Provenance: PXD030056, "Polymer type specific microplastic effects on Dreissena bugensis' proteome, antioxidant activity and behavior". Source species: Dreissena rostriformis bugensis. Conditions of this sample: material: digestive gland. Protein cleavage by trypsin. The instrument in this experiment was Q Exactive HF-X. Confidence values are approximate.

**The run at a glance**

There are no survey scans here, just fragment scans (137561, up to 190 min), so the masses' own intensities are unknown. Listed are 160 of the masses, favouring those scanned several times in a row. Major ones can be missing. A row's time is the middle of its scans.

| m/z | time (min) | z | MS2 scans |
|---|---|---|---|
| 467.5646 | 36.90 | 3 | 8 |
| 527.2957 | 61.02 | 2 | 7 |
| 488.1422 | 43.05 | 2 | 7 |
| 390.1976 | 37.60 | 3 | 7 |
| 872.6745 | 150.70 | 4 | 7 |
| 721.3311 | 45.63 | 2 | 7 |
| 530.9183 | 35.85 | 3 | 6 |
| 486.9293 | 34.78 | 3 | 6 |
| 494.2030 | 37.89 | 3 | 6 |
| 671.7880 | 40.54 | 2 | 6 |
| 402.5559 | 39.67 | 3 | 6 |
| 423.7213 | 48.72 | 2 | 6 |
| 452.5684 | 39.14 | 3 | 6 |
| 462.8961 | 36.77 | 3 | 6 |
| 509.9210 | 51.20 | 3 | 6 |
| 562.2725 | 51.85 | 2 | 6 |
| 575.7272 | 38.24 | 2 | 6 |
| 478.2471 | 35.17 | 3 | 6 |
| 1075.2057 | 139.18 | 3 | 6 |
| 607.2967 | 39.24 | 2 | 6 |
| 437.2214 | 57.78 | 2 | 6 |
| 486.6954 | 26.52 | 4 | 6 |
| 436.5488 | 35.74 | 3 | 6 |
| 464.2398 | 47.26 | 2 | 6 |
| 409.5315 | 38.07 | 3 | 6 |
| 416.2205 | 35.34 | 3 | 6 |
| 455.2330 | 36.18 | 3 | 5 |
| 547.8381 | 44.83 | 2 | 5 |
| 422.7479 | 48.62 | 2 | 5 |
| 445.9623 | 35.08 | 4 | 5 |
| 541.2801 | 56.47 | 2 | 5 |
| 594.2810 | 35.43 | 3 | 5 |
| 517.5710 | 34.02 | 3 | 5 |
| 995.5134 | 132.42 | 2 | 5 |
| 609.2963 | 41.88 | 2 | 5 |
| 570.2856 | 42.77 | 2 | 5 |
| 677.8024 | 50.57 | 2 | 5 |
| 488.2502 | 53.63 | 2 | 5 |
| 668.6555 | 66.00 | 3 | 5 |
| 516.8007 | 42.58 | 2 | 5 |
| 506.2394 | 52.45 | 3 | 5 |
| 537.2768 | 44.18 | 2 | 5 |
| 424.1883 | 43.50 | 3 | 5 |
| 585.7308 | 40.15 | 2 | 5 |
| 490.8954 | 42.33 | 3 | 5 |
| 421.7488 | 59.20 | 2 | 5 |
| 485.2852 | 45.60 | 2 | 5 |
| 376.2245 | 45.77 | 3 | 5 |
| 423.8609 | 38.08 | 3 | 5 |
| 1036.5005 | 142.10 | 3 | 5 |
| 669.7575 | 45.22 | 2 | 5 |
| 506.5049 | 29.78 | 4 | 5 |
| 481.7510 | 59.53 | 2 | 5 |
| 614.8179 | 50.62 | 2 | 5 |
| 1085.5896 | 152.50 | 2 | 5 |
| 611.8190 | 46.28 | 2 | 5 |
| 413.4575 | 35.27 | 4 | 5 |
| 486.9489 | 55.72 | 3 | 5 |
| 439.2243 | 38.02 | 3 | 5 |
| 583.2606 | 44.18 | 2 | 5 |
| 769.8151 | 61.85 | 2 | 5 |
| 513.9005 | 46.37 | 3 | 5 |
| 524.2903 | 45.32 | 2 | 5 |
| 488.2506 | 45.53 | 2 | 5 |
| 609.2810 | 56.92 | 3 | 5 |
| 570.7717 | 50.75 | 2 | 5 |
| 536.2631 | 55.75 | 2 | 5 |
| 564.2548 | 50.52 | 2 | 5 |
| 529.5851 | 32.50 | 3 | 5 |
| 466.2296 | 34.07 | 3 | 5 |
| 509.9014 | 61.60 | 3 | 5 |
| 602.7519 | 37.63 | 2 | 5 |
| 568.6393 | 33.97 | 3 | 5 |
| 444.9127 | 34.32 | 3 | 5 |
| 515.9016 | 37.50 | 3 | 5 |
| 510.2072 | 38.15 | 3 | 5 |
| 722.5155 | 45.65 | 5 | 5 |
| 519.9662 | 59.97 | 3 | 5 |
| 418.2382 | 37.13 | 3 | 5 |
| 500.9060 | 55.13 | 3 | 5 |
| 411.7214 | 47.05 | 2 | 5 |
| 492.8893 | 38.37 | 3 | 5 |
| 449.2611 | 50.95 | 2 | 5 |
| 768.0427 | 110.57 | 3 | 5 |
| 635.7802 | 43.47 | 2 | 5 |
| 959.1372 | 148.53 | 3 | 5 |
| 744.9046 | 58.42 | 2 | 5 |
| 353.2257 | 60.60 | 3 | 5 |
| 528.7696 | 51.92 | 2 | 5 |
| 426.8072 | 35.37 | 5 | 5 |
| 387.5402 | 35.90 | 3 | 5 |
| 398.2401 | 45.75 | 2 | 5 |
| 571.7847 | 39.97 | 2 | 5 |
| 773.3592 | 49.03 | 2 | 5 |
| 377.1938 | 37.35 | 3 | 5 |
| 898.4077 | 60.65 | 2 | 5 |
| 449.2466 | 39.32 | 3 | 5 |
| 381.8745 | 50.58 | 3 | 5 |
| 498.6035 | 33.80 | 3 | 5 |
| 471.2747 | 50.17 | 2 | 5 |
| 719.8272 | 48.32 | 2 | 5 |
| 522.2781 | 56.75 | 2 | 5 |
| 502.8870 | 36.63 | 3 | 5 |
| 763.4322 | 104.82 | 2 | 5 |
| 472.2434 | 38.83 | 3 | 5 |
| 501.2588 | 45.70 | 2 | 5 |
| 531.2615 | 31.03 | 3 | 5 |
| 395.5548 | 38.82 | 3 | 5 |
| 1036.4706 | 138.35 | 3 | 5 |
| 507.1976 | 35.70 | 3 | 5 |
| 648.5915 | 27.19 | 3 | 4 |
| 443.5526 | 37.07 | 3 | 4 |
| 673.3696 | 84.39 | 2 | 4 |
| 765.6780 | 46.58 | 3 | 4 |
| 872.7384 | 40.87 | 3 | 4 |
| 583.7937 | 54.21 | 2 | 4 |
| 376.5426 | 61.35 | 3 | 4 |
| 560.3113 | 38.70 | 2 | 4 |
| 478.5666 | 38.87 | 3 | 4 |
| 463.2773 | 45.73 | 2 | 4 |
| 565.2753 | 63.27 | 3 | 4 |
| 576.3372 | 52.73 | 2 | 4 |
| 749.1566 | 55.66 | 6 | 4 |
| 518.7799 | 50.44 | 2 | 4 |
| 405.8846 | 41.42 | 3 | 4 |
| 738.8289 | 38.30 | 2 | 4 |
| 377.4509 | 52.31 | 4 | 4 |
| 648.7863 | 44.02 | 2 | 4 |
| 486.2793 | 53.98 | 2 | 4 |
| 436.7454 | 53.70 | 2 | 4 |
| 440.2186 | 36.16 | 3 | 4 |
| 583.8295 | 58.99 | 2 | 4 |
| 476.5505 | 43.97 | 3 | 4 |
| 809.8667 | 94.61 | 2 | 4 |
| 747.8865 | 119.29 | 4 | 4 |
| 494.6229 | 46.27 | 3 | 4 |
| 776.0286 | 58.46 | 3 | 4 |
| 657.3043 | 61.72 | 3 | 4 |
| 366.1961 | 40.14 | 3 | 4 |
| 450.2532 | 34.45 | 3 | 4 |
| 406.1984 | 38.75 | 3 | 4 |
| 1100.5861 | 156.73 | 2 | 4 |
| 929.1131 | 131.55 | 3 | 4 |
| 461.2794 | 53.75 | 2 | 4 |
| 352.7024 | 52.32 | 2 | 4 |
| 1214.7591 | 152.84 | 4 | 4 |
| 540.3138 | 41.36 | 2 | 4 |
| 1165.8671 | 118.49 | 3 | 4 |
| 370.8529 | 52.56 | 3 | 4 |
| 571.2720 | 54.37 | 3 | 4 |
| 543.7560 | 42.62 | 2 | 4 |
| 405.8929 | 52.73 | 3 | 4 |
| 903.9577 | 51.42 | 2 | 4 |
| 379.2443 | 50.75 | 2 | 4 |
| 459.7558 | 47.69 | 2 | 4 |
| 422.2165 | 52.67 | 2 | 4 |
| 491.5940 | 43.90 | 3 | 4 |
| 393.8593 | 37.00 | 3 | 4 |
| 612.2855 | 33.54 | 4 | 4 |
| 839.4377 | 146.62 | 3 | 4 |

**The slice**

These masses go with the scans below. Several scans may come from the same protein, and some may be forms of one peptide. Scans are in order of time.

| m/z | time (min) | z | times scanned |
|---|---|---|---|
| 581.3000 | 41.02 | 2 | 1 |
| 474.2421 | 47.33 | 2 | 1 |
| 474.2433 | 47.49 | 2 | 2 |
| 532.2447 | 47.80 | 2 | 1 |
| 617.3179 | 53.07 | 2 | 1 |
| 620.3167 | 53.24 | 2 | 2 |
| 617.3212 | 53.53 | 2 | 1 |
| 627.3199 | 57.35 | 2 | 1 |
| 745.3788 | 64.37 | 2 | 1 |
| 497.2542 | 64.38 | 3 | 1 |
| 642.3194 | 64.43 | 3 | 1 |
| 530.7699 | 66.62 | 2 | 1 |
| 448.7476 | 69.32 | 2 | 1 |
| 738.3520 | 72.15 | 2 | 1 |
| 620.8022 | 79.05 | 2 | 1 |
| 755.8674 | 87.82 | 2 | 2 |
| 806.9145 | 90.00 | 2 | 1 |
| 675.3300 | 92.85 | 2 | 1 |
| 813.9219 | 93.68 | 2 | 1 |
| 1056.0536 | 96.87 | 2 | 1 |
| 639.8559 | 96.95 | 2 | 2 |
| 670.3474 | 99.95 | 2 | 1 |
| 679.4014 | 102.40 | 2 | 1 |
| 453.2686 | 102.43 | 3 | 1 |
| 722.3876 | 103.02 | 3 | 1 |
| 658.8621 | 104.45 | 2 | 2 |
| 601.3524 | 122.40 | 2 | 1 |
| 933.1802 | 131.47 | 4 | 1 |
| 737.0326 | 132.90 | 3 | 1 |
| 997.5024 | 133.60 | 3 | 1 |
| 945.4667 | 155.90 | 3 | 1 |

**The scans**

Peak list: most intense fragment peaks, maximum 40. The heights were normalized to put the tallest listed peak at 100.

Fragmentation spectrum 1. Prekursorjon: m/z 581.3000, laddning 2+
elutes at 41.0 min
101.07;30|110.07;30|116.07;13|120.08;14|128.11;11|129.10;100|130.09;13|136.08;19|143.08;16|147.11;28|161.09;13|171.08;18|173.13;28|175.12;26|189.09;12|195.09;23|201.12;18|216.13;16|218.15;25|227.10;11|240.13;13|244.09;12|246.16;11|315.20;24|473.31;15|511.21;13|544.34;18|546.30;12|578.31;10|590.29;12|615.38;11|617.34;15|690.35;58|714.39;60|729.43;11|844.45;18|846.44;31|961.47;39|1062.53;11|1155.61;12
Peptide: VTDGVSNINSR
Probability: 0.98
Source protein: Uncharacterized protein (DPMN_184266, A0A9D4I679, Dreissena polymorpha)
Peak annotations: {"y1": 175.12, "y6": 690.35, "y8": 846.44, "y9": 961.47, "b2": 201.12, "a2": 173.13}

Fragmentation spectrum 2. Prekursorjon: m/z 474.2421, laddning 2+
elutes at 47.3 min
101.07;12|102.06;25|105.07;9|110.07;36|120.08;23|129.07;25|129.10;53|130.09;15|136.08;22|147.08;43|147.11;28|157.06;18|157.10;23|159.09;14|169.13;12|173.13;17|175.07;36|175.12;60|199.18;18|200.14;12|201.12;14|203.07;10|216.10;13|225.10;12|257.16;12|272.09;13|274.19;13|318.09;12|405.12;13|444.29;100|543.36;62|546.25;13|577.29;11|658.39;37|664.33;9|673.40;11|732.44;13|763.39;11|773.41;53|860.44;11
Peptide: SSDDVGIVR
Probability: 0.99
Source protein: Uncharacterized protein (DPMN_184266, A0A9D4I679, Dreissena polymorpha)
Peak annotations: {"y1": 175.12, "y2": 274.19, "y4": 444.29, "y5": 543.36, "y6": 658.39, "y7": 773.41, "b2": 175.07, "b4": 405.12, "y2-NH3": 257.16, "b2-H2O": 157.06, "b3-H2O": 272.09, "a2": 147.08, "internal-VG-CO": 129.10, "internal-VG": 157.10, "internal-SD": 203.07, "internal-SDD": 318.09}

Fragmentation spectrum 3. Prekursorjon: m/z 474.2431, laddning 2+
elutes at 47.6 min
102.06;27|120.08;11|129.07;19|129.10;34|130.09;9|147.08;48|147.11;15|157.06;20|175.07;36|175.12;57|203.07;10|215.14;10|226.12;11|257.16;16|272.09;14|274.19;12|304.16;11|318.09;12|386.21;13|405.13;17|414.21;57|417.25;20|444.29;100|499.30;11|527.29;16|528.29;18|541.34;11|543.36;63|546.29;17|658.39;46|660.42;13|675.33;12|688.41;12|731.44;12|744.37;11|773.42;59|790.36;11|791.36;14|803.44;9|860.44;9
Same precursor as scan 2 and at about the same time. Shared peaks include scan 2's b2, b4, y1, y2, y4, y5, y6 and y7.
Peptide: SSDDVGIVR
Probability: 0.99
Source protein: Uncharacterized protein (DPMN_184266, A0A9D4I679, Dreissena polymorpha)
Peak annotations: {"y1": 175.12, "y2": 274.19, "y4": 444.29, "y5": 543.36, "y6": 658.39, "y7": 773.42, "y8": 860.44, "b2": 175.07, "b4": 405.13, "y2-NH3": 257.16, "b2-H2O": 157.06, "b3-H2O": 272.09, "a2": 147.08, "internal-SD": 203.07, "internal-SDD": 318.09}
Apparently also in the isolation window: RAGELTDEEIER [z=3] - y2 304.16, b4 414.21, y3 417.25, b5 527.29, y4 546.29, y5 675.33, y6 790.36

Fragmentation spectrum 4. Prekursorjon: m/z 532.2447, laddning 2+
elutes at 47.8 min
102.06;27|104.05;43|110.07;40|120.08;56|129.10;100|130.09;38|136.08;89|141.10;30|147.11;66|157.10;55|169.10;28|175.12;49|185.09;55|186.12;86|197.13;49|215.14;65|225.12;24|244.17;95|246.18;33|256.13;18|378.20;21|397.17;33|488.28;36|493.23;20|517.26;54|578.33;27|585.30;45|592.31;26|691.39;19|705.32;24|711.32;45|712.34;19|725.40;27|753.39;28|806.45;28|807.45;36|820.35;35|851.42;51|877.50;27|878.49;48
Peptide: ELDGMGSEPK isolated at M+1
Probability: 0.99
Source protein: Uncharacterized protein (DPMN_184266, A0A9D4I679, Dreissena polymorpha)
Peak annotations: {"y1": 147.11, "y2": 244.17, "y5": 517.26, "y7": 705.32, "y8": 820.35, "y1-H2O": 129.10, "y1-NH3": 130.09, "b2-H2O": 225.12, "b4-H2O": 397.17, "a1": 102.06, "a2": 215.14, "imm. M": 104.05}

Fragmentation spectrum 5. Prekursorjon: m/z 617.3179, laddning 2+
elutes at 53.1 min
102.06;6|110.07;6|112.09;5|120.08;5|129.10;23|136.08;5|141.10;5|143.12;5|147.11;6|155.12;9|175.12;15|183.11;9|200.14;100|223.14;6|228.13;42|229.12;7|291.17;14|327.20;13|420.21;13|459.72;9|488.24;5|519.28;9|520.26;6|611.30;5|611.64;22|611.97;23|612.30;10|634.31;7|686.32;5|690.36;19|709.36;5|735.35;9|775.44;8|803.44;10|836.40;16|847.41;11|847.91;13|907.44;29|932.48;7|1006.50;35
Peptide: NIVATTDVESGK
Probability: 0.99
Source protein: Uncharacterized protein (DPMN_184266, A0A9D4I679, Dreissena polymorpha)
Peak annotations: {"y1": 147.11, "y3": 291.17, "y4": 420.21, "y5": 519.28, "y6": 634.31, "y7": 735.35, "y8": 836.40, "y9": 907.44, "y10": 1006.50, "b2": 228.13, "b3": 327.20, "y1-H2O": 129.10, "a2": 200.14, "internal-VE": 229.12, "imm. E": 102.06}
Apparently also in the isolation window: RFESIGLENTEENRR [z=3] - y1 175.12, b4 520.26, b6 690.36, b7 803.44, b8 932.48

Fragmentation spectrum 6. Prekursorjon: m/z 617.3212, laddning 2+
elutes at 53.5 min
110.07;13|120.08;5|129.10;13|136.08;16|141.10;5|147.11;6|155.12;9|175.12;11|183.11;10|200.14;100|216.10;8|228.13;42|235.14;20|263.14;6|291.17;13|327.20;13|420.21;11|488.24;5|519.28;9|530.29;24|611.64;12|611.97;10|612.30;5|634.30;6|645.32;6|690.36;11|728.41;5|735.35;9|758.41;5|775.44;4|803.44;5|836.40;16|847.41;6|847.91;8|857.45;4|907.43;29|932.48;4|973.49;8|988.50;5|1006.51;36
Same precursor as scan 5 and at about the same time. Recurring here: that scan's y3, y4, y5, y6, y7, y8, y9 and y10.
Peptide: NIVATTDVESGK
Probability: 0.99
Source protein: Uncharacterized protein (DPMN_184266, A0A9D4I679, Dreissena polymorpha)
Peak annotations: {"y1": 147.11, "y3": 291.17, "y4": 420.21, "y5": 519.28, "y6": 634.30, "y7": 735.35, "y8": 836.40, "y9": 907.43, "y10": 1006.51, "b2": 228.13, "b3": 327.20, "y1-H2O": 129.10, "y10-H2O": 988.50, "a2": 200.14}

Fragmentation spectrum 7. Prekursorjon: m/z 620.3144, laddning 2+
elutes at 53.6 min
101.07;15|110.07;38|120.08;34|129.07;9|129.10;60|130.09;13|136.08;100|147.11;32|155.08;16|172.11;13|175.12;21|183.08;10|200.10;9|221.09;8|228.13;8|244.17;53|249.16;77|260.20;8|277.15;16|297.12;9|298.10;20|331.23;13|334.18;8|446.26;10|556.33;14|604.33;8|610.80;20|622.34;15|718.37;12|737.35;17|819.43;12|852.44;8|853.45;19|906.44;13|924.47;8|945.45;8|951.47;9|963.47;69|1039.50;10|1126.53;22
Peptide: IYGSTNSADALK
Probability: 0.99
Source protein: Uncharacterized protein (DPMN_184266, A0A9D4I679, Dreissena polymorpha)
Peak annotations: {"y1": 147.11, "y2": 260.20, "y3": 331.23, "y4": 446.26, "y6": 604.33, "y7": 718.37, "y8": 819.43, "y9": 906.44, "y10": 963.47, "y11": 1126.53, "b2": 277.15, "b3": 334.18, "y1-H2O": 129.10, "y1-NH3": 130.09, "y10-H2O": 945.45, "a2": 249.16, "internal-YG": 221.09, "imm. Y": 136.08}

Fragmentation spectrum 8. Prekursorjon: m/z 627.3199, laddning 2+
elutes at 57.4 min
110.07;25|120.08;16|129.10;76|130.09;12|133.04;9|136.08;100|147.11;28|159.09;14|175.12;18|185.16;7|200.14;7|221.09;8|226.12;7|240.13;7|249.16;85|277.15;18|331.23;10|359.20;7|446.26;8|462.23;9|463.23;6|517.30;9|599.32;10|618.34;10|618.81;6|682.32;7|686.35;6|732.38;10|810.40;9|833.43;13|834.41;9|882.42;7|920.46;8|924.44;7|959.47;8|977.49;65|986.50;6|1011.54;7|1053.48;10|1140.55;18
Peptide: IYGSTNTADALK
Probability: 0.99
Source protein: Uncharacterized protein (DPMN_184266, A0A9D4I679, Dreissena polymorpha)
Peak annotations: {"y1": 147.11, "y3": 331.23, "y4": 446.26, "y5": 517.30, "y6": 618.34, "y7": 732.38, "y8": 833.43, "y9": 920.46, "y10": 977.49, "y11": 1140.55, "b2": 277.15, "y1-H2O": 129.10, "y1-NH3": 130.09, "y10-H2O": 959.47, "a2": 249.16, "p-NH3²⁺": 618.81, "internal-YG": 221.09, "imm. Y": 136.08}

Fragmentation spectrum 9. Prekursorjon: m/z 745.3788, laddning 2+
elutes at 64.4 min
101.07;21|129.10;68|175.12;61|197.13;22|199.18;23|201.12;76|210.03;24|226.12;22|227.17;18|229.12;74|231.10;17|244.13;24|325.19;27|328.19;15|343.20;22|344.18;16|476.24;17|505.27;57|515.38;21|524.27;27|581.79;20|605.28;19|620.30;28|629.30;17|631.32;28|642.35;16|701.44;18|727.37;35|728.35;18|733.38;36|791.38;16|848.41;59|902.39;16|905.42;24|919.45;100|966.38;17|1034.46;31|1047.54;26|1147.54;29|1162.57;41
Peptide: DIVDKADIDSGSVR
Probability: 0.99
Source protein: Uncharacterized protein (DPMN_184266, A0A9D4I679, Dreissena polymorpha)
Peak annotations: {"y1": 175.12, "y5": 505.27, "y6": 620.30, "y7": 733.38, "y8": 848.41, "y9": 919.45, "y10": 1047.54, "y10²⁺": 524.27, "y11": 1162.57, "y11²⁺": 581.79, "y12²⁺": 631.32, "b2": 229.12, "b3": 328.19, "b6": 642.35, "a2": 201.12, "internal-DK": 244.13, "internal-VDK": 343.20}

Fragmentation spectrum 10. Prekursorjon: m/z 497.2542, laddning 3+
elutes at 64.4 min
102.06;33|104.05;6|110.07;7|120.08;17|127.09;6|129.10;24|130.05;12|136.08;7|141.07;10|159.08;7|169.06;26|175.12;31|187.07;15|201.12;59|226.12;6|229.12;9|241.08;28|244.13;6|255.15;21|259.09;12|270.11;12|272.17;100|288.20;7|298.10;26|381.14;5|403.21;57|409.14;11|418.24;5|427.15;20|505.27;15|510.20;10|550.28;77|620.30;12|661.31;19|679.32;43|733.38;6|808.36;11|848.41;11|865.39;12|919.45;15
The same neutral mass as scan 9, at another charge and at about the same time. Recurring here: that scan's b2, y1, y5, y6, y7, y8 and y9.
Peptide: DIVDKADIDSGSVR
Probability: 0.99
Source protein: Uncharacterized protein (DPMN_184266, A0A9D4I679, Dreissena polymorpha)
Peak annotations: {"y1": 175.12, "y4": 418.24, "y5": 505.27, "y6": 620.30, "y7": 733.38, "y8": 848.41, "y9": 919.45, "b2": 229.12, "a2": 201.12, "internal-GSV-H2O": 226.12, "internal-GSV": 244.13}

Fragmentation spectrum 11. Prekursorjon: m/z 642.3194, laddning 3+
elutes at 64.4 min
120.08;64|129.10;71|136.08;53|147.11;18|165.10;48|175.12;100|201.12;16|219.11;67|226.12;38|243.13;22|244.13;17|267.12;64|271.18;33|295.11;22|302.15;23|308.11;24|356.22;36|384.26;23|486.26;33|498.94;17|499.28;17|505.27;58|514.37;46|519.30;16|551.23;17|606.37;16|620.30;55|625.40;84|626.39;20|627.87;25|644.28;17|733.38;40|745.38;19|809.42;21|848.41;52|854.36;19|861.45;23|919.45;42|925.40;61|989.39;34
Compared with scan 9, the neutral mass is about 435.19 Da heavier. The peaks in common include that scan's y1, y5, y6, y7, y8 and y9.
Peptide: FC(cam)KDIVDKADIDSGSVR
Probability: 0.99
Source protein: Uncharacterized protein (DPMN_184266, A0A9D4I679, Dreissena polymorpha)
Peak annotations: {"y1": 175.12, "y5": 505.27, "y6": 620.30, "y7": 733.38, "y8": 848.41, "y9": 919.45, "y14²⁺": 745.38, "y15²⁺": 809.42, "b2": 308.11, "b4": 551.23, "internal-GSV-H2O": 226.12, "internal-GSV": 244.13, "imm. F": 120.08}

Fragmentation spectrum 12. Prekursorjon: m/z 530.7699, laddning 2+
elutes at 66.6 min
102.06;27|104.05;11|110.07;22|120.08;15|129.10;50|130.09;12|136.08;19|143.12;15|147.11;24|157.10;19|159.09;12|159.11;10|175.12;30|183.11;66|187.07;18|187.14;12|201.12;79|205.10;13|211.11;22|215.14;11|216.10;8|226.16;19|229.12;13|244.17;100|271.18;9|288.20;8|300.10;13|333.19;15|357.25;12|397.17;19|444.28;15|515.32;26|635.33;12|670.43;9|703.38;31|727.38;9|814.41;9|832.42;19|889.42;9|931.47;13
Peptide: EVEGMASIPK
Probability: 0.99
Source protein: Uncharacterized protein (DPMN_184266, A0A9D4I679, Dreissena polymorpha)
Peak annotations: {"y1": 147.11, "y2": 244.17, "y3": 357.25, "y4": 444.28, "y5": 515.32, "y7": 703.38, "y8": 832.42, "b2": 229.12, "y1-H2O": 129.10, "y1-NH3": 130.09, "y2-H2O": 226.16, "y8-H2O": 814.41, "b2-H2O": 211.11, "b4-H2O": 397.17, "a1": 102.06, "a2": 201.12, "internal-EG": 187.07, "imm. M": 104.05}

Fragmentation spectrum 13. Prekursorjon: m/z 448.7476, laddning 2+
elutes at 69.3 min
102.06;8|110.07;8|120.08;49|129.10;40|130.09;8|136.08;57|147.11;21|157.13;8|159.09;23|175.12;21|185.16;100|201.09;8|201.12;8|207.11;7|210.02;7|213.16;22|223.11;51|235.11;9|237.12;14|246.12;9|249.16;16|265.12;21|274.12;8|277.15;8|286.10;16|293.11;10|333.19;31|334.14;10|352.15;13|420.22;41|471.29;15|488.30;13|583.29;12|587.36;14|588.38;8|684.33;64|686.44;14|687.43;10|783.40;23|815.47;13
Peptide: IVTYSWK
Probability: 0.99
Source protein: a variant or close relative of Uncharacterized protein (DPMN_184266, A0A9D4I679, Dreissena polymorpha)
Peak annotations: {"y1": 147.11, "y2": 333.19, "y3": 420.22, "y4": 583.29, "y5": 684.33, "y6": 783.40, "b2": 213.16, "y1-H2O": 129.10, "y1-NH3": 130.09, "a2": 185.16, "internal-VT": 201.12, "internal-TY-CO": 237.12, "internal-SW-CO": 246.12, "internal-TY": 265.12, "internal-SW": 274.12, "internal-TYS-H2O": 334.14, "internal-TYS": 352.15, "imm. Y": 136.08, "imm. W": 159.09}

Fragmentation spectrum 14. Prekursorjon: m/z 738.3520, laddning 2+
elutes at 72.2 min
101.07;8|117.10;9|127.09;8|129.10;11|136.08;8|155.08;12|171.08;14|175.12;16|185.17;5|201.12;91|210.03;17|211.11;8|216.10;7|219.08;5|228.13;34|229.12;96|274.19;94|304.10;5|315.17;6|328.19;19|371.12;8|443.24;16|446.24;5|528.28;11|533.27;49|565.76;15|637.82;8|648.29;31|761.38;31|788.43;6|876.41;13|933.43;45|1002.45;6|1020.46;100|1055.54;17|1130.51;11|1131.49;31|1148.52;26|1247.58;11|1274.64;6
Peptide: DIVQSGDIDSGDVR
Probability: 0.99
Source protein: Uncharacterized protein (DPMN_184266, A0A9D4I679, Dreissena polymorpha)
Peak annotations: {"y1": 175.12, "y2": 274.19, "y4": 446.24, "y5": 533.27, "y6": 648.29, "y7": 761.38, "y8": 876.41, "y9": 933.43, "y10": 1020.46, "y11": 1148.52, "y12": 1247.58, "b2": 229.12, "b3": 328.19, "y10-H2O": 1002.45, "y11-H2O": 1130.51, "y11-NH3": 1131.49, "y11-H2O²⁺": 565.76, "b2-H2O": 211.11, "a2": 201.12, "internal-QS": 216.10, "internal-VQ": 228.13, "internal-VQS": 315.17, "imm. Q": 101.07}

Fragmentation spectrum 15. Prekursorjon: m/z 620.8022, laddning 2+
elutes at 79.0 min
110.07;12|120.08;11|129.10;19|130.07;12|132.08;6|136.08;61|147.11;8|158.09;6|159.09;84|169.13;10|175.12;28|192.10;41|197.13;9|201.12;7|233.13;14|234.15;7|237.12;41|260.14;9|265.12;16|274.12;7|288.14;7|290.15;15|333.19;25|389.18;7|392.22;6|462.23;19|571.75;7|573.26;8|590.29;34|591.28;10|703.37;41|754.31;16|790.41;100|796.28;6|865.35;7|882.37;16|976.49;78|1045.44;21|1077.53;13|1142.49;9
Peptide: YTWTLQDGTR
Probability: 0.85
Source protein: Uncharacterized protein (DPMN_184266, A0A9D4I679, Dreissena polymorpha)
Peak annotations: {"y1": 175.12, "y3": 333.19, "y7": 790.41, "y8": 976.49, "y9": 1077.53, "b2": 265.12, "y1-NH3": 158.09, "a2": 237.12, "internal-TW-CO": 260.14, "internal-TW": 288.14, "internal-TWT": 389.18, "imm. Y": 136.08, "imm. W": 159.09}
Apparently also in the isolation window: VPYQYWDDR [z=2] - b2 197.13, y2 290.15, y5 754.31, y6 882.37, y7 1045.44, y8 1142.49

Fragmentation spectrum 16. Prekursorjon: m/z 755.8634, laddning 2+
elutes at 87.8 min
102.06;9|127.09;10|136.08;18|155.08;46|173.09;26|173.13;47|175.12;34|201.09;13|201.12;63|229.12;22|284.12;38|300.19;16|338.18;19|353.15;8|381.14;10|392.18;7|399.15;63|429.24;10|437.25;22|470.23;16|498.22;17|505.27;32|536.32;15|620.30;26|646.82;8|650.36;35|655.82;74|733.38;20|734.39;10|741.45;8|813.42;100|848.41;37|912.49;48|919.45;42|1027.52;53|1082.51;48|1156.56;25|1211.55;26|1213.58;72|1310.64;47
Peptide: SIVEYADIDSGSVR
Probability: 0.90
Source protein: Uncharacterized protein (DPMN_184266, A0A9D4I679, Dreissena polymorpha)
Peak annotations: {"y1": 175.12, "y5": 505.27, "y6": 620.30, "y7": 733.38, "y8": 848.41, "y9": 919.45, "y10": 1082.51, "y11": 1211.55, "b2": 201.12, "b3": 300.19, "b4": 429.24, "a2": 173.13, "internal-VE": 229.12, "internal-VEY": 392.18, "imm. E": 102.06, "imm. Y": 136.08}

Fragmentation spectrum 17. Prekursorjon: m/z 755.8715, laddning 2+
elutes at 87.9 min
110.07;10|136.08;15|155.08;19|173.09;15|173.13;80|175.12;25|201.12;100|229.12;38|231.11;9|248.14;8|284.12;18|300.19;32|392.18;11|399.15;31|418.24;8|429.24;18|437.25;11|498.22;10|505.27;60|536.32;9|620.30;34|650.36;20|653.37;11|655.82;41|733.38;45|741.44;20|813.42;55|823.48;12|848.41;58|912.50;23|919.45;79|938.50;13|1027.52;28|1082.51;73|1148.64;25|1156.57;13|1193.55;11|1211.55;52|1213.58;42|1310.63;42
Same precursor as scan 16 and at about the same time. Recurring here: scan 16's y1, y5, y6, y7, y8, y9, y10 and y11.
Peptide: SIVEYADIDSGSVR
Probability: 0.99
Source protein: Uncharacterized protein (DPMN_184266, A0A9D4I679, Dreissena polymorpha)
Peak annotations: {"y1": 175.12, "y4": 418.24, "y5": 505.27, "y6": 620.30, "y7": 733.38, "y8": 848.41, "y9": 919.45, "y10": 1082.51, "y11": 1211.55, "y12": 1310.63, "y12²⁺": 655.82, "b2": 201.12, "b3": 300.19, "b4": 429.24, "y11-H2O": 1193.55, "a2": 173.13, "internal-VE": 229.12, "internal-VEY": 392.18, "imm. Y": 136.08}

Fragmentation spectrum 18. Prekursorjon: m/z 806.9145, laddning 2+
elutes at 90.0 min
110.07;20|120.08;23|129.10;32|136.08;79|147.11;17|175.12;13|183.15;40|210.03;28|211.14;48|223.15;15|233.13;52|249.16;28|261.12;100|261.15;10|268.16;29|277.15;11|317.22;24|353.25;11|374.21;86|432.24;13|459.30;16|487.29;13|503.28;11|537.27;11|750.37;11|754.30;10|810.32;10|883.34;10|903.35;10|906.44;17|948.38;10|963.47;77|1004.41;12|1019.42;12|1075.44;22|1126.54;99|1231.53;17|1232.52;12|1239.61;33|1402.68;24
Peptide: IPYIYGSTNTADGLK
Probability: 0.99
Source protein: Uncharacterized protein (DPMN_184266, A0A9D4I679, Dreissena polymorpha)
Peak annotations: {"y1": 147.11, "y3": 317.22, "y4": 432.24, "y5": 503.28, "y9": 906.44, "y10": 963.47, "y11": 1126.54, "y12": 1239.61, "y13": 1402.68, "y14²⁺": 750.37, "b2": 211.14, "b3": 374.21, "b4": 487.29, "y1-H2O": 129.10, "a2": 183.15, "a4": 459.30, "internal-PY-CO": 233.13, "internal-YI-CO": 249.16, "internal-PY": 261.12, "internal-YI": 277.15, "internal-PYIY": 537.27, "imm. Y": 136.08}

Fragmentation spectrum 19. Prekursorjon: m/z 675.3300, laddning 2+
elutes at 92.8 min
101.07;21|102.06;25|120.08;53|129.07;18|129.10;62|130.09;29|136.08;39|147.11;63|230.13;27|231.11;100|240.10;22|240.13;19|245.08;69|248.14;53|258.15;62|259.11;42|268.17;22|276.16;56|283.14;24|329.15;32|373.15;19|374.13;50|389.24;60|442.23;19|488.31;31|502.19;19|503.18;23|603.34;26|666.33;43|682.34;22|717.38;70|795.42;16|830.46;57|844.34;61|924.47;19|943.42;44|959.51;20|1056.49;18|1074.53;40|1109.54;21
Peptide: QFDELNDVIEK
Probability: 0.99
Source protein: Uncharacterized protein (DPMN_184266, A0A9D4I679, Dreissena polymorpha)
Peak annotations: {"y1": 147.11, "y2": 276.16, "y3": 389.24, "y4": 488.31, "y5": 603.34, "y6": 717.38, "y7": 830.46, "y8": 959.51, "y9": 1074.53, "y1-H2O": 129.10, "y1-NH3": 130.09, "y2-H2O": 258.15, "b2-NH3": 259.11, "b3-H2O": 373.15, "b3-NH3": 374.13, "b4-H2O": 502.19, "b4-NH3": 503.18, "b7-H2O": 844.34, "b8-H2O": 943.42, "b9-H2O": 1056.49, "a1": 101.07, "a2": 248.14, "p-H2O²⁺": 666.33, "internal-DE": 245.08, "internal-NDV": 329.15, "internal-LNDV": 442.23, "imm. E": 102.06, "imm. F": 120.08}

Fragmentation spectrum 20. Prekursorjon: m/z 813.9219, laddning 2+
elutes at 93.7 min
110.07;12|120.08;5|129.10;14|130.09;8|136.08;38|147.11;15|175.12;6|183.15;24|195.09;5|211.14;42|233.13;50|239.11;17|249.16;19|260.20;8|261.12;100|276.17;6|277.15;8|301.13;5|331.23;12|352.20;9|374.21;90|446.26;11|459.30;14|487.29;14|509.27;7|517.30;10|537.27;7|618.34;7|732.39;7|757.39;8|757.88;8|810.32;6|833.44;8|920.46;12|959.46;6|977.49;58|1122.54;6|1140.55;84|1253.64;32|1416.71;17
Against scan 8, the neutral mass is about 373.20 Da heavier. Recurring here: scan 8's y4, y5, y6, y7, y8, y9, y10 and y11.
Peptide: IPYIYGSTNTADALK
Probability: 0.99
Source protein: Uncharacterized protein (DPMN_184266, A0A9D4I679, Dreissena polymorpha)
Peak annotations: {"y1": 147.11, "y2": 260.20, "y3": 331.23, "y4": 446.26, "y5": 517.30, "y6": 618.34, "y7": 732.39, "y8": 833.44, "y9": 920.46, "y10": 977.49, "y11": 1140.55, "y12": 1253.64, "y13": 1416.71, "y14²⁺": 757.39, "b2": 211.14, "b3": 374.21, "b4": 487.29, "y1-H2O": 129.10, "y1-NH3": 130.09, "y11-H2O": 1122.54, "a2": 183.15, "a4": 459.30, "internal-PY-CO": 233.13, "internal-YI-CO": 249.16, "internal-PY": 261.12, "internal-YI": 277.15, "internal-PYIY": 537.27, "imm. Y": 136.08}

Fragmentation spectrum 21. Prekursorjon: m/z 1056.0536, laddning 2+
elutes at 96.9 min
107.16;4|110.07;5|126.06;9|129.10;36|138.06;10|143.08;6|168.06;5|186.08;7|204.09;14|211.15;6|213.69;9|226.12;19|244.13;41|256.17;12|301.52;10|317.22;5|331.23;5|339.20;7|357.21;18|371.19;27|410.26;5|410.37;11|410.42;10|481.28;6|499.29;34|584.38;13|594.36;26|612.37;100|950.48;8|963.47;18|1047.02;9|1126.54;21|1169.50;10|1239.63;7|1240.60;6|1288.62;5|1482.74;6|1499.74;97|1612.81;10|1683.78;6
Relative to scan 7, the neutral mass is about 871.48 Da heavier. The peaks in common include scan 7's y3, y10 and y11.
Peptide: AAIDKIPYIYGSTNSADALK
Probability: 0.90
Source protein: Uncharacterized protein (DPMN_184266, A0A9D4I679, Dreissena polymorpha)
Peak annotations: {"y3": 331.23, "y10": 963.47, "y11": 1126.54, "y12": 1239.63, "y14": 1499.74, "b2": 143.08, "b3": 256.17, "b4": 371.19, "b5": 499.29, "b6": 612.37, "y1-H2O": 129.10, "b5-H2O": 481.28, "b6-H2O": 594.36, "a6": 584.38, "internal-IP": 211.15, "internal-DK": 244.13, "internal-IDK": 357.21}

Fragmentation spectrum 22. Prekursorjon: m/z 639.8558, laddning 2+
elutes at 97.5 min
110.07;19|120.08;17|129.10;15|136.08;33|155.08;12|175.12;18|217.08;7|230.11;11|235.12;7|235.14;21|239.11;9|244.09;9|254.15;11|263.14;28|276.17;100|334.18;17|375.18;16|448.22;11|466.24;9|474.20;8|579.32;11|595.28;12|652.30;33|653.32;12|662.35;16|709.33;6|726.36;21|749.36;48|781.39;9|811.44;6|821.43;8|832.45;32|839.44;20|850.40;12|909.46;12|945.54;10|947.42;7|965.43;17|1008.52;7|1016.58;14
Peptide: no peptide assigned

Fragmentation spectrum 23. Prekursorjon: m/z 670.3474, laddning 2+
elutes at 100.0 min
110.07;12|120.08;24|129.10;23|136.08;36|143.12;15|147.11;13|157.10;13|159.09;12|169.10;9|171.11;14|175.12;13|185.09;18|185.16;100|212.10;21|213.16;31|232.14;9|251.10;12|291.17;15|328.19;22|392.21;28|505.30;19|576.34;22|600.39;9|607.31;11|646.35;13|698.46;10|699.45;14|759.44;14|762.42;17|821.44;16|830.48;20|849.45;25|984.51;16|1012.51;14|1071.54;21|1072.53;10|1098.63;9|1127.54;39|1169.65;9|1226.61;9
Peptide: IVDYSWALTSGK
Probability: 0.99
Source protein: Uncharacterized protein (DPMN_184266, A0A9D4I679, Dreissena polymorpha)
Peak annotations: {"y1": 147.11, "y3": 291.17, "y4": 392.21, "y5": 505.30, "y6": 576.34, "y7": 762.42, "y8": 849.45, "y9": 1012.51, "y10": 1127.54, "y11": 1226.61, "b2": 213.16, "b3": 328.19, "y1-H2O": 129.10, "a2": 185.16, "internal-YS": 251.10, "imm. Y": 136.08, "imm. W": 159.09}

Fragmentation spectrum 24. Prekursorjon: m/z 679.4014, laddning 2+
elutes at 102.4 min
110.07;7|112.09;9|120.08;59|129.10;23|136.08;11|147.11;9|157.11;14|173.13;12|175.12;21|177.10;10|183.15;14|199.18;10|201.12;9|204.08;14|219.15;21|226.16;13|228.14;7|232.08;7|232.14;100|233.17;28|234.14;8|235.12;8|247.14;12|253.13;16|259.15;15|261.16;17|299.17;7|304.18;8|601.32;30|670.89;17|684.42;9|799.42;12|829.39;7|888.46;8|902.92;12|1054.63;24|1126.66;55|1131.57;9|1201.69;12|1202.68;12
Peptide: RFPVALITLDGR
Probability: 0.90
Source protein: Uncharacterized protein (DPMN_184266, A0A9D4I679, Dreissena polymorpha)
Peak annotations: {"y1": 175.12, "y2": 232.14, "y10": 1054.63, "y11": 1201.69, "b2": 304.18, "b6": 684.42, "b10": 1126.66, "y1-H2O": 157.11, "p-NH3²⁺": 670.89, "imm. R-NH3": 112.09, "imm. F": 120.08}

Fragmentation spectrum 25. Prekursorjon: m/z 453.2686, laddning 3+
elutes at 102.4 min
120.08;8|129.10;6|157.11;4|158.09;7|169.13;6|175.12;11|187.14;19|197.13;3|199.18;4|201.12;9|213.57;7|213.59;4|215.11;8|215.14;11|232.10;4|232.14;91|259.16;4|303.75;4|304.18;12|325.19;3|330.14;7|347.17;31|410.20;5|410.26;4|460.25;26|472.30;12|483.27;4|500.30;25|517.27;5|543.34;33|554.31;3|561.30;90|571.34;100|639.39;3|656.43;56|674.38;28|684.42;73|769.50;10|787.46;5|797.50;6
Same neutral mass as scan 24, in a different charge state and at about the same time. Recurring here: that scan's b2, b6, y1 and y2.
Peptide: RFPVALITLDGR
Probability: 0.99
Source protein: Uncharacterized protein (DPMN_184266, A0A9D4I679, Dreissena polymorpha)
Peak annotations: {"y1": 175.12, "y2": 232.14, "y3": 347.17, "y4": 460.25, "y5": 561.30, "y6": 674.38, "y7": 787.46, "b2": 304.18, "b4": 500.30, "b5": 571.34, "b6": 684.42, "b7": 797.50, "y1-H2O": 157.11, "y1-NH3": 158.09, "y2-NH3": 215.11, "y3-NH3": 330.14, "b4-NH3": 483.27, "b5-NH3": 554.31, "a4": 472.30, "a5": 543.34, "a6": 656.43, "internal-PV-CO": 169.13, "internal-IT-CO": 187.14, "internal-PV": 197.13, "internal-IT": 215.14, "imm. F": 120.08}

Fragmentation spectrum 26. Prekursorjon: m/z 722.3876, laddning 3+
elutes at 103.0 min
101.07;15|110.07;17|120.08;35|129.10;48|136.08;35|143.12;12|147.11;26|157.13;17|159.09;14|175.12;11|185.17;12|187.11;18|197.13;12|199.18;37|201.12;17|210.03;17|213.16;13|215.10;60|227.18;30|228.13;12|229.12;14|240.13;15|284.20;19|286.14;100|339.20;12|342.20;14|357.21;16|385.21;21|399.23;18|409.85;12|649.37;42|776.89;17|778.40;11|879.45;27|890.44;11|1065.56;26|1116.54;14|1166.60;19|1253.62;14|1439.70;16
Peptide: VDAVIILDASTSVTEPNYKK isolated at M+2
Probability: 0.99
Source protein: Uncharacterized protein (DPMN_184266, A0A9D4I679, Dreissena polymorpha)
Peak annotations: {"y1": 147.11, "y5": 649.37, "y6": 778.40, "y7": 879.45, "y9": 1065.56, "y10": 1166.60, "y11": 1253.62, "y13": 1439.70, "y14²⁺": 776.89, "b2": 215.10, "b3": 286.14, "b4": 385.21, "y1-H2O": 129.10, "a2": 187.11, "a4": 357.21, "internal-VI-CO": 185.17, "internal-II-CO": 199.18, "internal-VT": 201.12, "internal-VI": 213.16, "internal-II": 227.18, "internal-LD": 229.12, "internal-AVI": 284.20, "internal-ILD": 342.20, "internal-DAVI": 399.23, "imm. Y": 136.08}

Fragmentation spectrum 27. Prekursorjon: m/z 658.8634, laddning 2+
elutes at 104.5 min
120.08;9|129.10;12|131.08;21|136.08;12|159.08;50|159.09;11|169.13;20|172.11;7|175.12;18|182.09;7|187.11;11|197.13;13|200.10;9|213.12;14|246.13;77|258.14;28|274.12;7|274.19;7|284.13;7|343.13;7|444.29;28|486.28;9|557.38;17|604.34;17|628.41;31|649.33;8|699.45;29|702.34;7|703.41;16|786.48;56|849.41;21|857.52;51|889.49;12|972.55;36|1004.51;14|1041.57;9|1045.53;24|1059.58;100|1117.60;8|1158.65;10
Peptide: unknown

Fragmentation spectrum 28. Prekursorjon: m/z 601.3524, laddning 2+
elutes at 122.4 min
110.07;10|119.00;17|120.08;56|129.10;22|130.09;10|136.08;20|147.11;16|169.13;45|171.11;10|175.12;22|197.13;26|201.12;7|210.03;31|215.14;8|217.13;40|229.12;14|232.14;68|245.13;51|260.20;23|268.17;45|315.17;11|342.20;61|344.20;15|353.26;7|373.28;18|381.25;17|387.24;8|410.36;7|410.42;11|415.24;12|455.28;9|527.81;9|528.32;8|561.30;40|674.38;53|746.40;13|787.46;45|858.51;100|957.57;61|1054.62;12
Against scan 25, this peptide measures about 156.09 Da lighter. Shared peaks include scan 25's y1, y2, y5, y6 and y7. Shifted by that mass: scan 25's b4 to 344.20 (b3 here), b5 to 415.24 (b4 here), b6 to 528.32 (b5 here).
Peptide: FPVALITLDGR
Probability: 0.99
Source protein: Uncharacterized protein (DPMN_184266, A0A9D4I679, Dreissena polymorpha)
Peak annotations: {"y1": 175.12, "y2": 232.14, "y5": 561.30, "y6": 674.38, "y7": 787.46, "y8": 858.51, "y9": 957.57, "y10": 1054.62, "y10²⁺": 527.81, "b2": 245.13, "b3": 344.20, "b4": 415.24, "b5": 528.32, "a2": 217.13, "a4": 387.24, "internal-PV-CO": 169.13, "internal-VA": 171.11, "internal-PV": 197.13, "internal-LD-CO": 201.12, "internal-IT": 215.14, "internal-LD": 229.12, "internal-PVA": 268.17, "internal-PVAL": 381.25, "imm. F": 120.08}

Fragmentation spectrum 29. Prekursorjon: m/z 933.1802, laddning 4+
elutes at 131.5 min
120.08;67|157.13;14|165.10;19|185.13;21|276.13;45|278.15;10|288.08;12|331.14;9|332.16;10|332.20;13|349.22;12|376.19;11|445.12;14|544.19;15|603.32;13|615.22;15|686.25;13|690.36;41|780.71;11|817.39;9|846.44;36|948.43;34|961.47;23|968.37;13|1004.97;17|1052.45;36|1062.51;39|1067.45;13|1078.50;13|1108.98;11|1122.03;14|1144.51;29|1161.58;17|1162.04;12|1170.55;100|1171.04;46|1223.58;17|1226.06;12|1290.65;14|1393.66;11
Peptide: TMHNTM(ox)FTAANGDRPDVDNIAFMVTDGVSNINSR isolated at M+2
Probability: 0.20
Other candidates: TMHNTMFTAANGDRPDVDNIAFM(ox)VTDGVSNINSR isolated at M+2 (confidence 0.20); TM(ox)HNTMFTAANGDRPDVDNIAFMVTDGVSNINSR isolated at M+2 (confidence 0.15)
The fragments leave the site open.
Source protein: Uncharacterized protein (DPMN_184266, A0A9D4I679, Dreissena polymorpha), if the peptide is right
Peak annotations for the leading candidate: {"y3": 376.19, "y5": 603.32, "y6": 690.36, "y8": 846.44, "y9": 961.47, "y10": 1062.51, "y11": 1161.58, "internal-IAF": 332.20, "imm. F": 120.08}

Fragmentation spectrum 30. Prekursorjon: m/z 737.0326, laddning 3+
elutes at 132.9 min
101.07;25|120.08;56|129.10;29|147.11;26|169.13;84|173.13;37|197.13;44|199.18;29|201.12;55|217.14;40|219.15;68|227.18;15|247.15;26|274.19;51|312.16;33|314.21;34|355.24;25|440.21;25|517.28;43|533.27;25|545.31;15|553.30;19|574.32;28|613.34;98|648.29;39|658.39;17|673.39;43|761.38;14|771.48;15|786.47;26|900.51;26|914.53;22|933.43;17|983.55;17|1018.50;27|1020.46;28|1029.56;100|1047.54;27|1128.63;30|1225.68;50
Against scan 14, this peptide measures about 733.39 Da heavier. Recurring here: that scan's y2, y5, y6, y7, y9 and y10.
Peptide: MLDFVKDIVQSGDIDSGDVR
Probability: 0.90
Source protein: Uncharacterized protein (DPMN_184266, A0A9D4I679, Dreissena polymorpha)
Peak annotations: {"y2": 274.19, "y5": 533.27, "y6": 648.29, "y7": 761.38, "y9": 933.43, "y10": 1020.46, "a2": 217.14, "imm. Q": 101.07, "imm. F": 120.08}

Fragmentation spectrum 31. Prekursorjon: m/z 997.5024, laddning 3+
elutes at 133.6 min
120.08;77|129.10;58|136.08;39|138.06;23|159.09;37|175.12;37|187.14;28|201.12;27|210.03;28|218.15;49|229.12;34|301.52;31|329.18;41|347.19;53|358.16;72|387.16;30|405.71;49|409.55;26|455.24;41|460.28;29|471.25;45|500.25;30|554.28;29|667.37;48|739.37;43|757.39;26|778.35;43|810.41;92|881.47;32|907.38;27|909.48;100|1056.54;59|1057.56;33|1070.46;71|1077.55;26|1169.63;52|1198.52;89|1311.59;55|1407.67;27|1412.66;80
Peptide: RDDIPAAAVFLTNQASNENNEFLIEAK
Probability: 0.90
Source protein: Uncharacterized protein (DPMN_184266, A0A9D4I679, Dreissena polymorpha)
Peak annotations: {"y2": 218.15, "y3": 347.19, "y4": 460.28, "y9": 1077.55, "y12": 1407.67, "b3": 387.16, "b4": 500.25, "b7": 739.37, "b8": 810.41, "b8²⁺": 405.71, "b9": 909.48, "b9²⁺": 455.24, "b10": 1056.54, "b11": 1169.63, "y1-H2O": 129.10, "y2-NH3": 201.12, "y3-H2O": 329.18, "imm. F": 120.08}
Apparently also in the isolation window: DIELLTIQYEGQEASMR [z=2] - y1 175.12, b2 229.12, b3 358.16, b4 471.25, y7 778.35, y9 1070.46

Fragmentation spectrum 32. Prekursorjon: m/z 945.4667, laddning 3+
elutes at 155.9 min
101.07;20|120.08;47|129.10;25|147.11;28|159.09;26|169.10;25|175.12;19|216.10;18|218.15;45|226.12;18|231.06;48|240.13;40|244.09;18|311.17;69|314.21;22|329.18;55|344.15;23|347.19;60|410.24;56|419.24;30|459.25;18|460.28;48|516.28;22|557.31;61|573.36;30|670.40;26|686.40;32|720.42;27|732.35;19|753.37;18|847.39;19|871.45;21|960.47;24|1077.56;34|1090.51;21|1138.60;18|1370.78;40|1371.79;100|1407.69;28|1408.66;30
Compared with scan 31, the neutral mass is about 156.11 Da lighter. Recurring here: scan 31's y2, y3, y4 and y9. Shifted by that mass: that scan's b3 to 231.06 (b2 here), b9 to 753.37 (b8 here).
Peptide: DDIPAAAVFLTNQASNENNEFLIEAK
Probability: 0.90
Source protein: Uncharacterized protein (DPMN_184266, A0A9D4I679, Dreissena polymorpha)
Peak annotations: {"y1": 147.11, "y2": 218.15, "y3": 347.19, "y4": 460.28, "y5": 573.36, "y6": 720.42, "y9": 1077.56, "b2": 231.06, "b8": 753.37, "y1-H2O": 129.10, "y3-H2O": 329.18, "internal-PAA": 240.13, "internal-PAAA": 311.17, "internal-PAAAV": 410.24, "internal-PAAAVF": 557.31, "imm. Q": 101.07, "imm. F": 120.08}

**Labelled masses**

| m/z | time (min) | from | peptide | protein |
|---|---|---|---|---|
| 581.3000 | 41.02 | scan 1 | VTDGVSNINSR | Uncharacterized protein (A0A9D4I679) |
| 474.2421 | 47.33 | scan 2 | SSDDVGIVR | Uncharacterized protein (A0A9D4I679) |
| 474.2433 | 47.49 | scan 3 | SSDDVGIVR | Uncharacterized protein (A0A9D4I679) |
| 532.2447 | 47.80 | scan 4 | ELDGMGSEPK isolated at M+1 | Uncharacterized protein (A0A9D4I679) |
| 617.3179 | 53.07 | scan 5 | NIVATTDVESGK | Uncharacterized protein (A0A9D4I679) |
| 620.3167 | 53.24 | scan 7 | IYGSTNSADALK | Uncharacterized protein (A0A9D4I679) |
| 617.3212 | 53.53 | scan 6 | NIVATTDVESGK | Uncharacterized protein (A0A9D4I679) |
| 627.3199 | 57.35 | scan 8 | IYGSTNTADALK | Uncharacterized protein (A0A9D4I679) |
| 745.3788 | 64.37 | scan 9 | DIVDKADIDSGSVR | Uncharacterized protein (A0A9D4I679) |
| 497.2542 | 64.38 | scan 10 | DIVDKADIDSGSVR | Uncharacterized protein (A0A9D4I679) |
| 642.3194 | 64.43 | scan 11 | FC(cam)KDIVDKADIDSGSVR | Uncharacterized protein (A0A9D4I679) |
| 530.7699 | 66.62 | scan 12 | EVEGMASIPK | Uncharacterized protein (A0A9D4I679) |
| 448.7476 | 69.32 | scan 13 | IVTYSWK | a variant or close relative of Uncharacterized protein (A0A9D4I679) |
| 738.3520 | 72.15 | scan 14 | DIVQSGDIDSGDVR | Uncharacterized protein (A0A9D4I679) |
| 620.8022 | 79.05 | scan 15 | YTWTLQDGTR | Uncharacterized protein (A0A9D4I679) |
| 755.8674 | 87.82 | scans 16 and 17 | SIVEYADIDSGSVR | Uncharacterized protein (A0A9D4I679) |
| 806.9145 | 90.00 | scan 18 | IPYIYGSTNTADGLK | Uncharacterized protein (A0A9D4I679) |
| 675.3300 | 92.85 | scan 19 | QFDELNDVIEK | Uncharacterized protein (A0A9D4I679) |
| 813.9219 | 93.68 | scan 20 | IPYIYGSTNTADALK | Uncharacterized protein (A0A9D4I679) |
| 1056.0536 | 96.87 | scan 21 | AAIDKIPYIYGSTNSADALK | Uncharacterized protein (A0A9D4I679) |
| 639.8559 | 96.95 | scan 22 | unknown | - |
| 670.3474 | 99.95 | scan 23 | IVDYSWALTSGK | Uncharacterized protein (A0A9D4I679) |
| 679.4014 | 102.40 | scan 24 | RFPVALITLDGR | Uncharacterized protein (A0A9D4I679) |
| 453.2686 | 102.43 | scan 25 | RFPVALITLDGR | Uncharacterized protein (A0A9D4I679) |
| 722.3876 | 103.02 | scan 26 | VDAVIILDASTSVTEPNYKK isolated at M+2 | Uncharacterized protein (A0A9D4I679) |
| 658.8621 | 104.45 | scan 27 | unknown | - |
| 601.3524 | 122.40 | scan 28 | FPVALITLDGR | Uncharacterized protein (A0A9D4I679) |
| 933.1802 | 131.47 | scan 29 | TMHNTM(ox)FTAANGDRPDVDNIAFMVTDGVSNINSR isolated at M+2 (only a guess) | Uncharacterized protein (A0A9D4I679), if the peptide is right |
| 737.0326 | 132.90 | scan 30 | MLDFVKDIVQSGDIDSGDVR | Uncharacterized protein (A0A9D4I679) |
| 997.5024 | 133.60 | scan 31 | RDDIPAAAVFLTNQASNENNEFLIEAK | Uncharacterized protein (A0A9D4I679) |
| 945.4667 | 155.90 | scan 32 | DDIPAAAVFLTNQASNENNEFLIEAK | Uncharacterized protein (A0A9D4I679) |

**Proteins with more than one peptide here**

- Scans 1, 2, 3, 4, 5, 6, 7, 8, 9, 10, 11, 12, 13, 14, 15, 16, 17, 18, 19, 20, 21, 23, 24, 25, 26, 28, 30, 31 and 32: 24 peptides of Uncharacterized protein (DPMN_184266, A0A9D4I679, Dreissena polymorpha) or of its close relatives. Scan 29 may belong here too.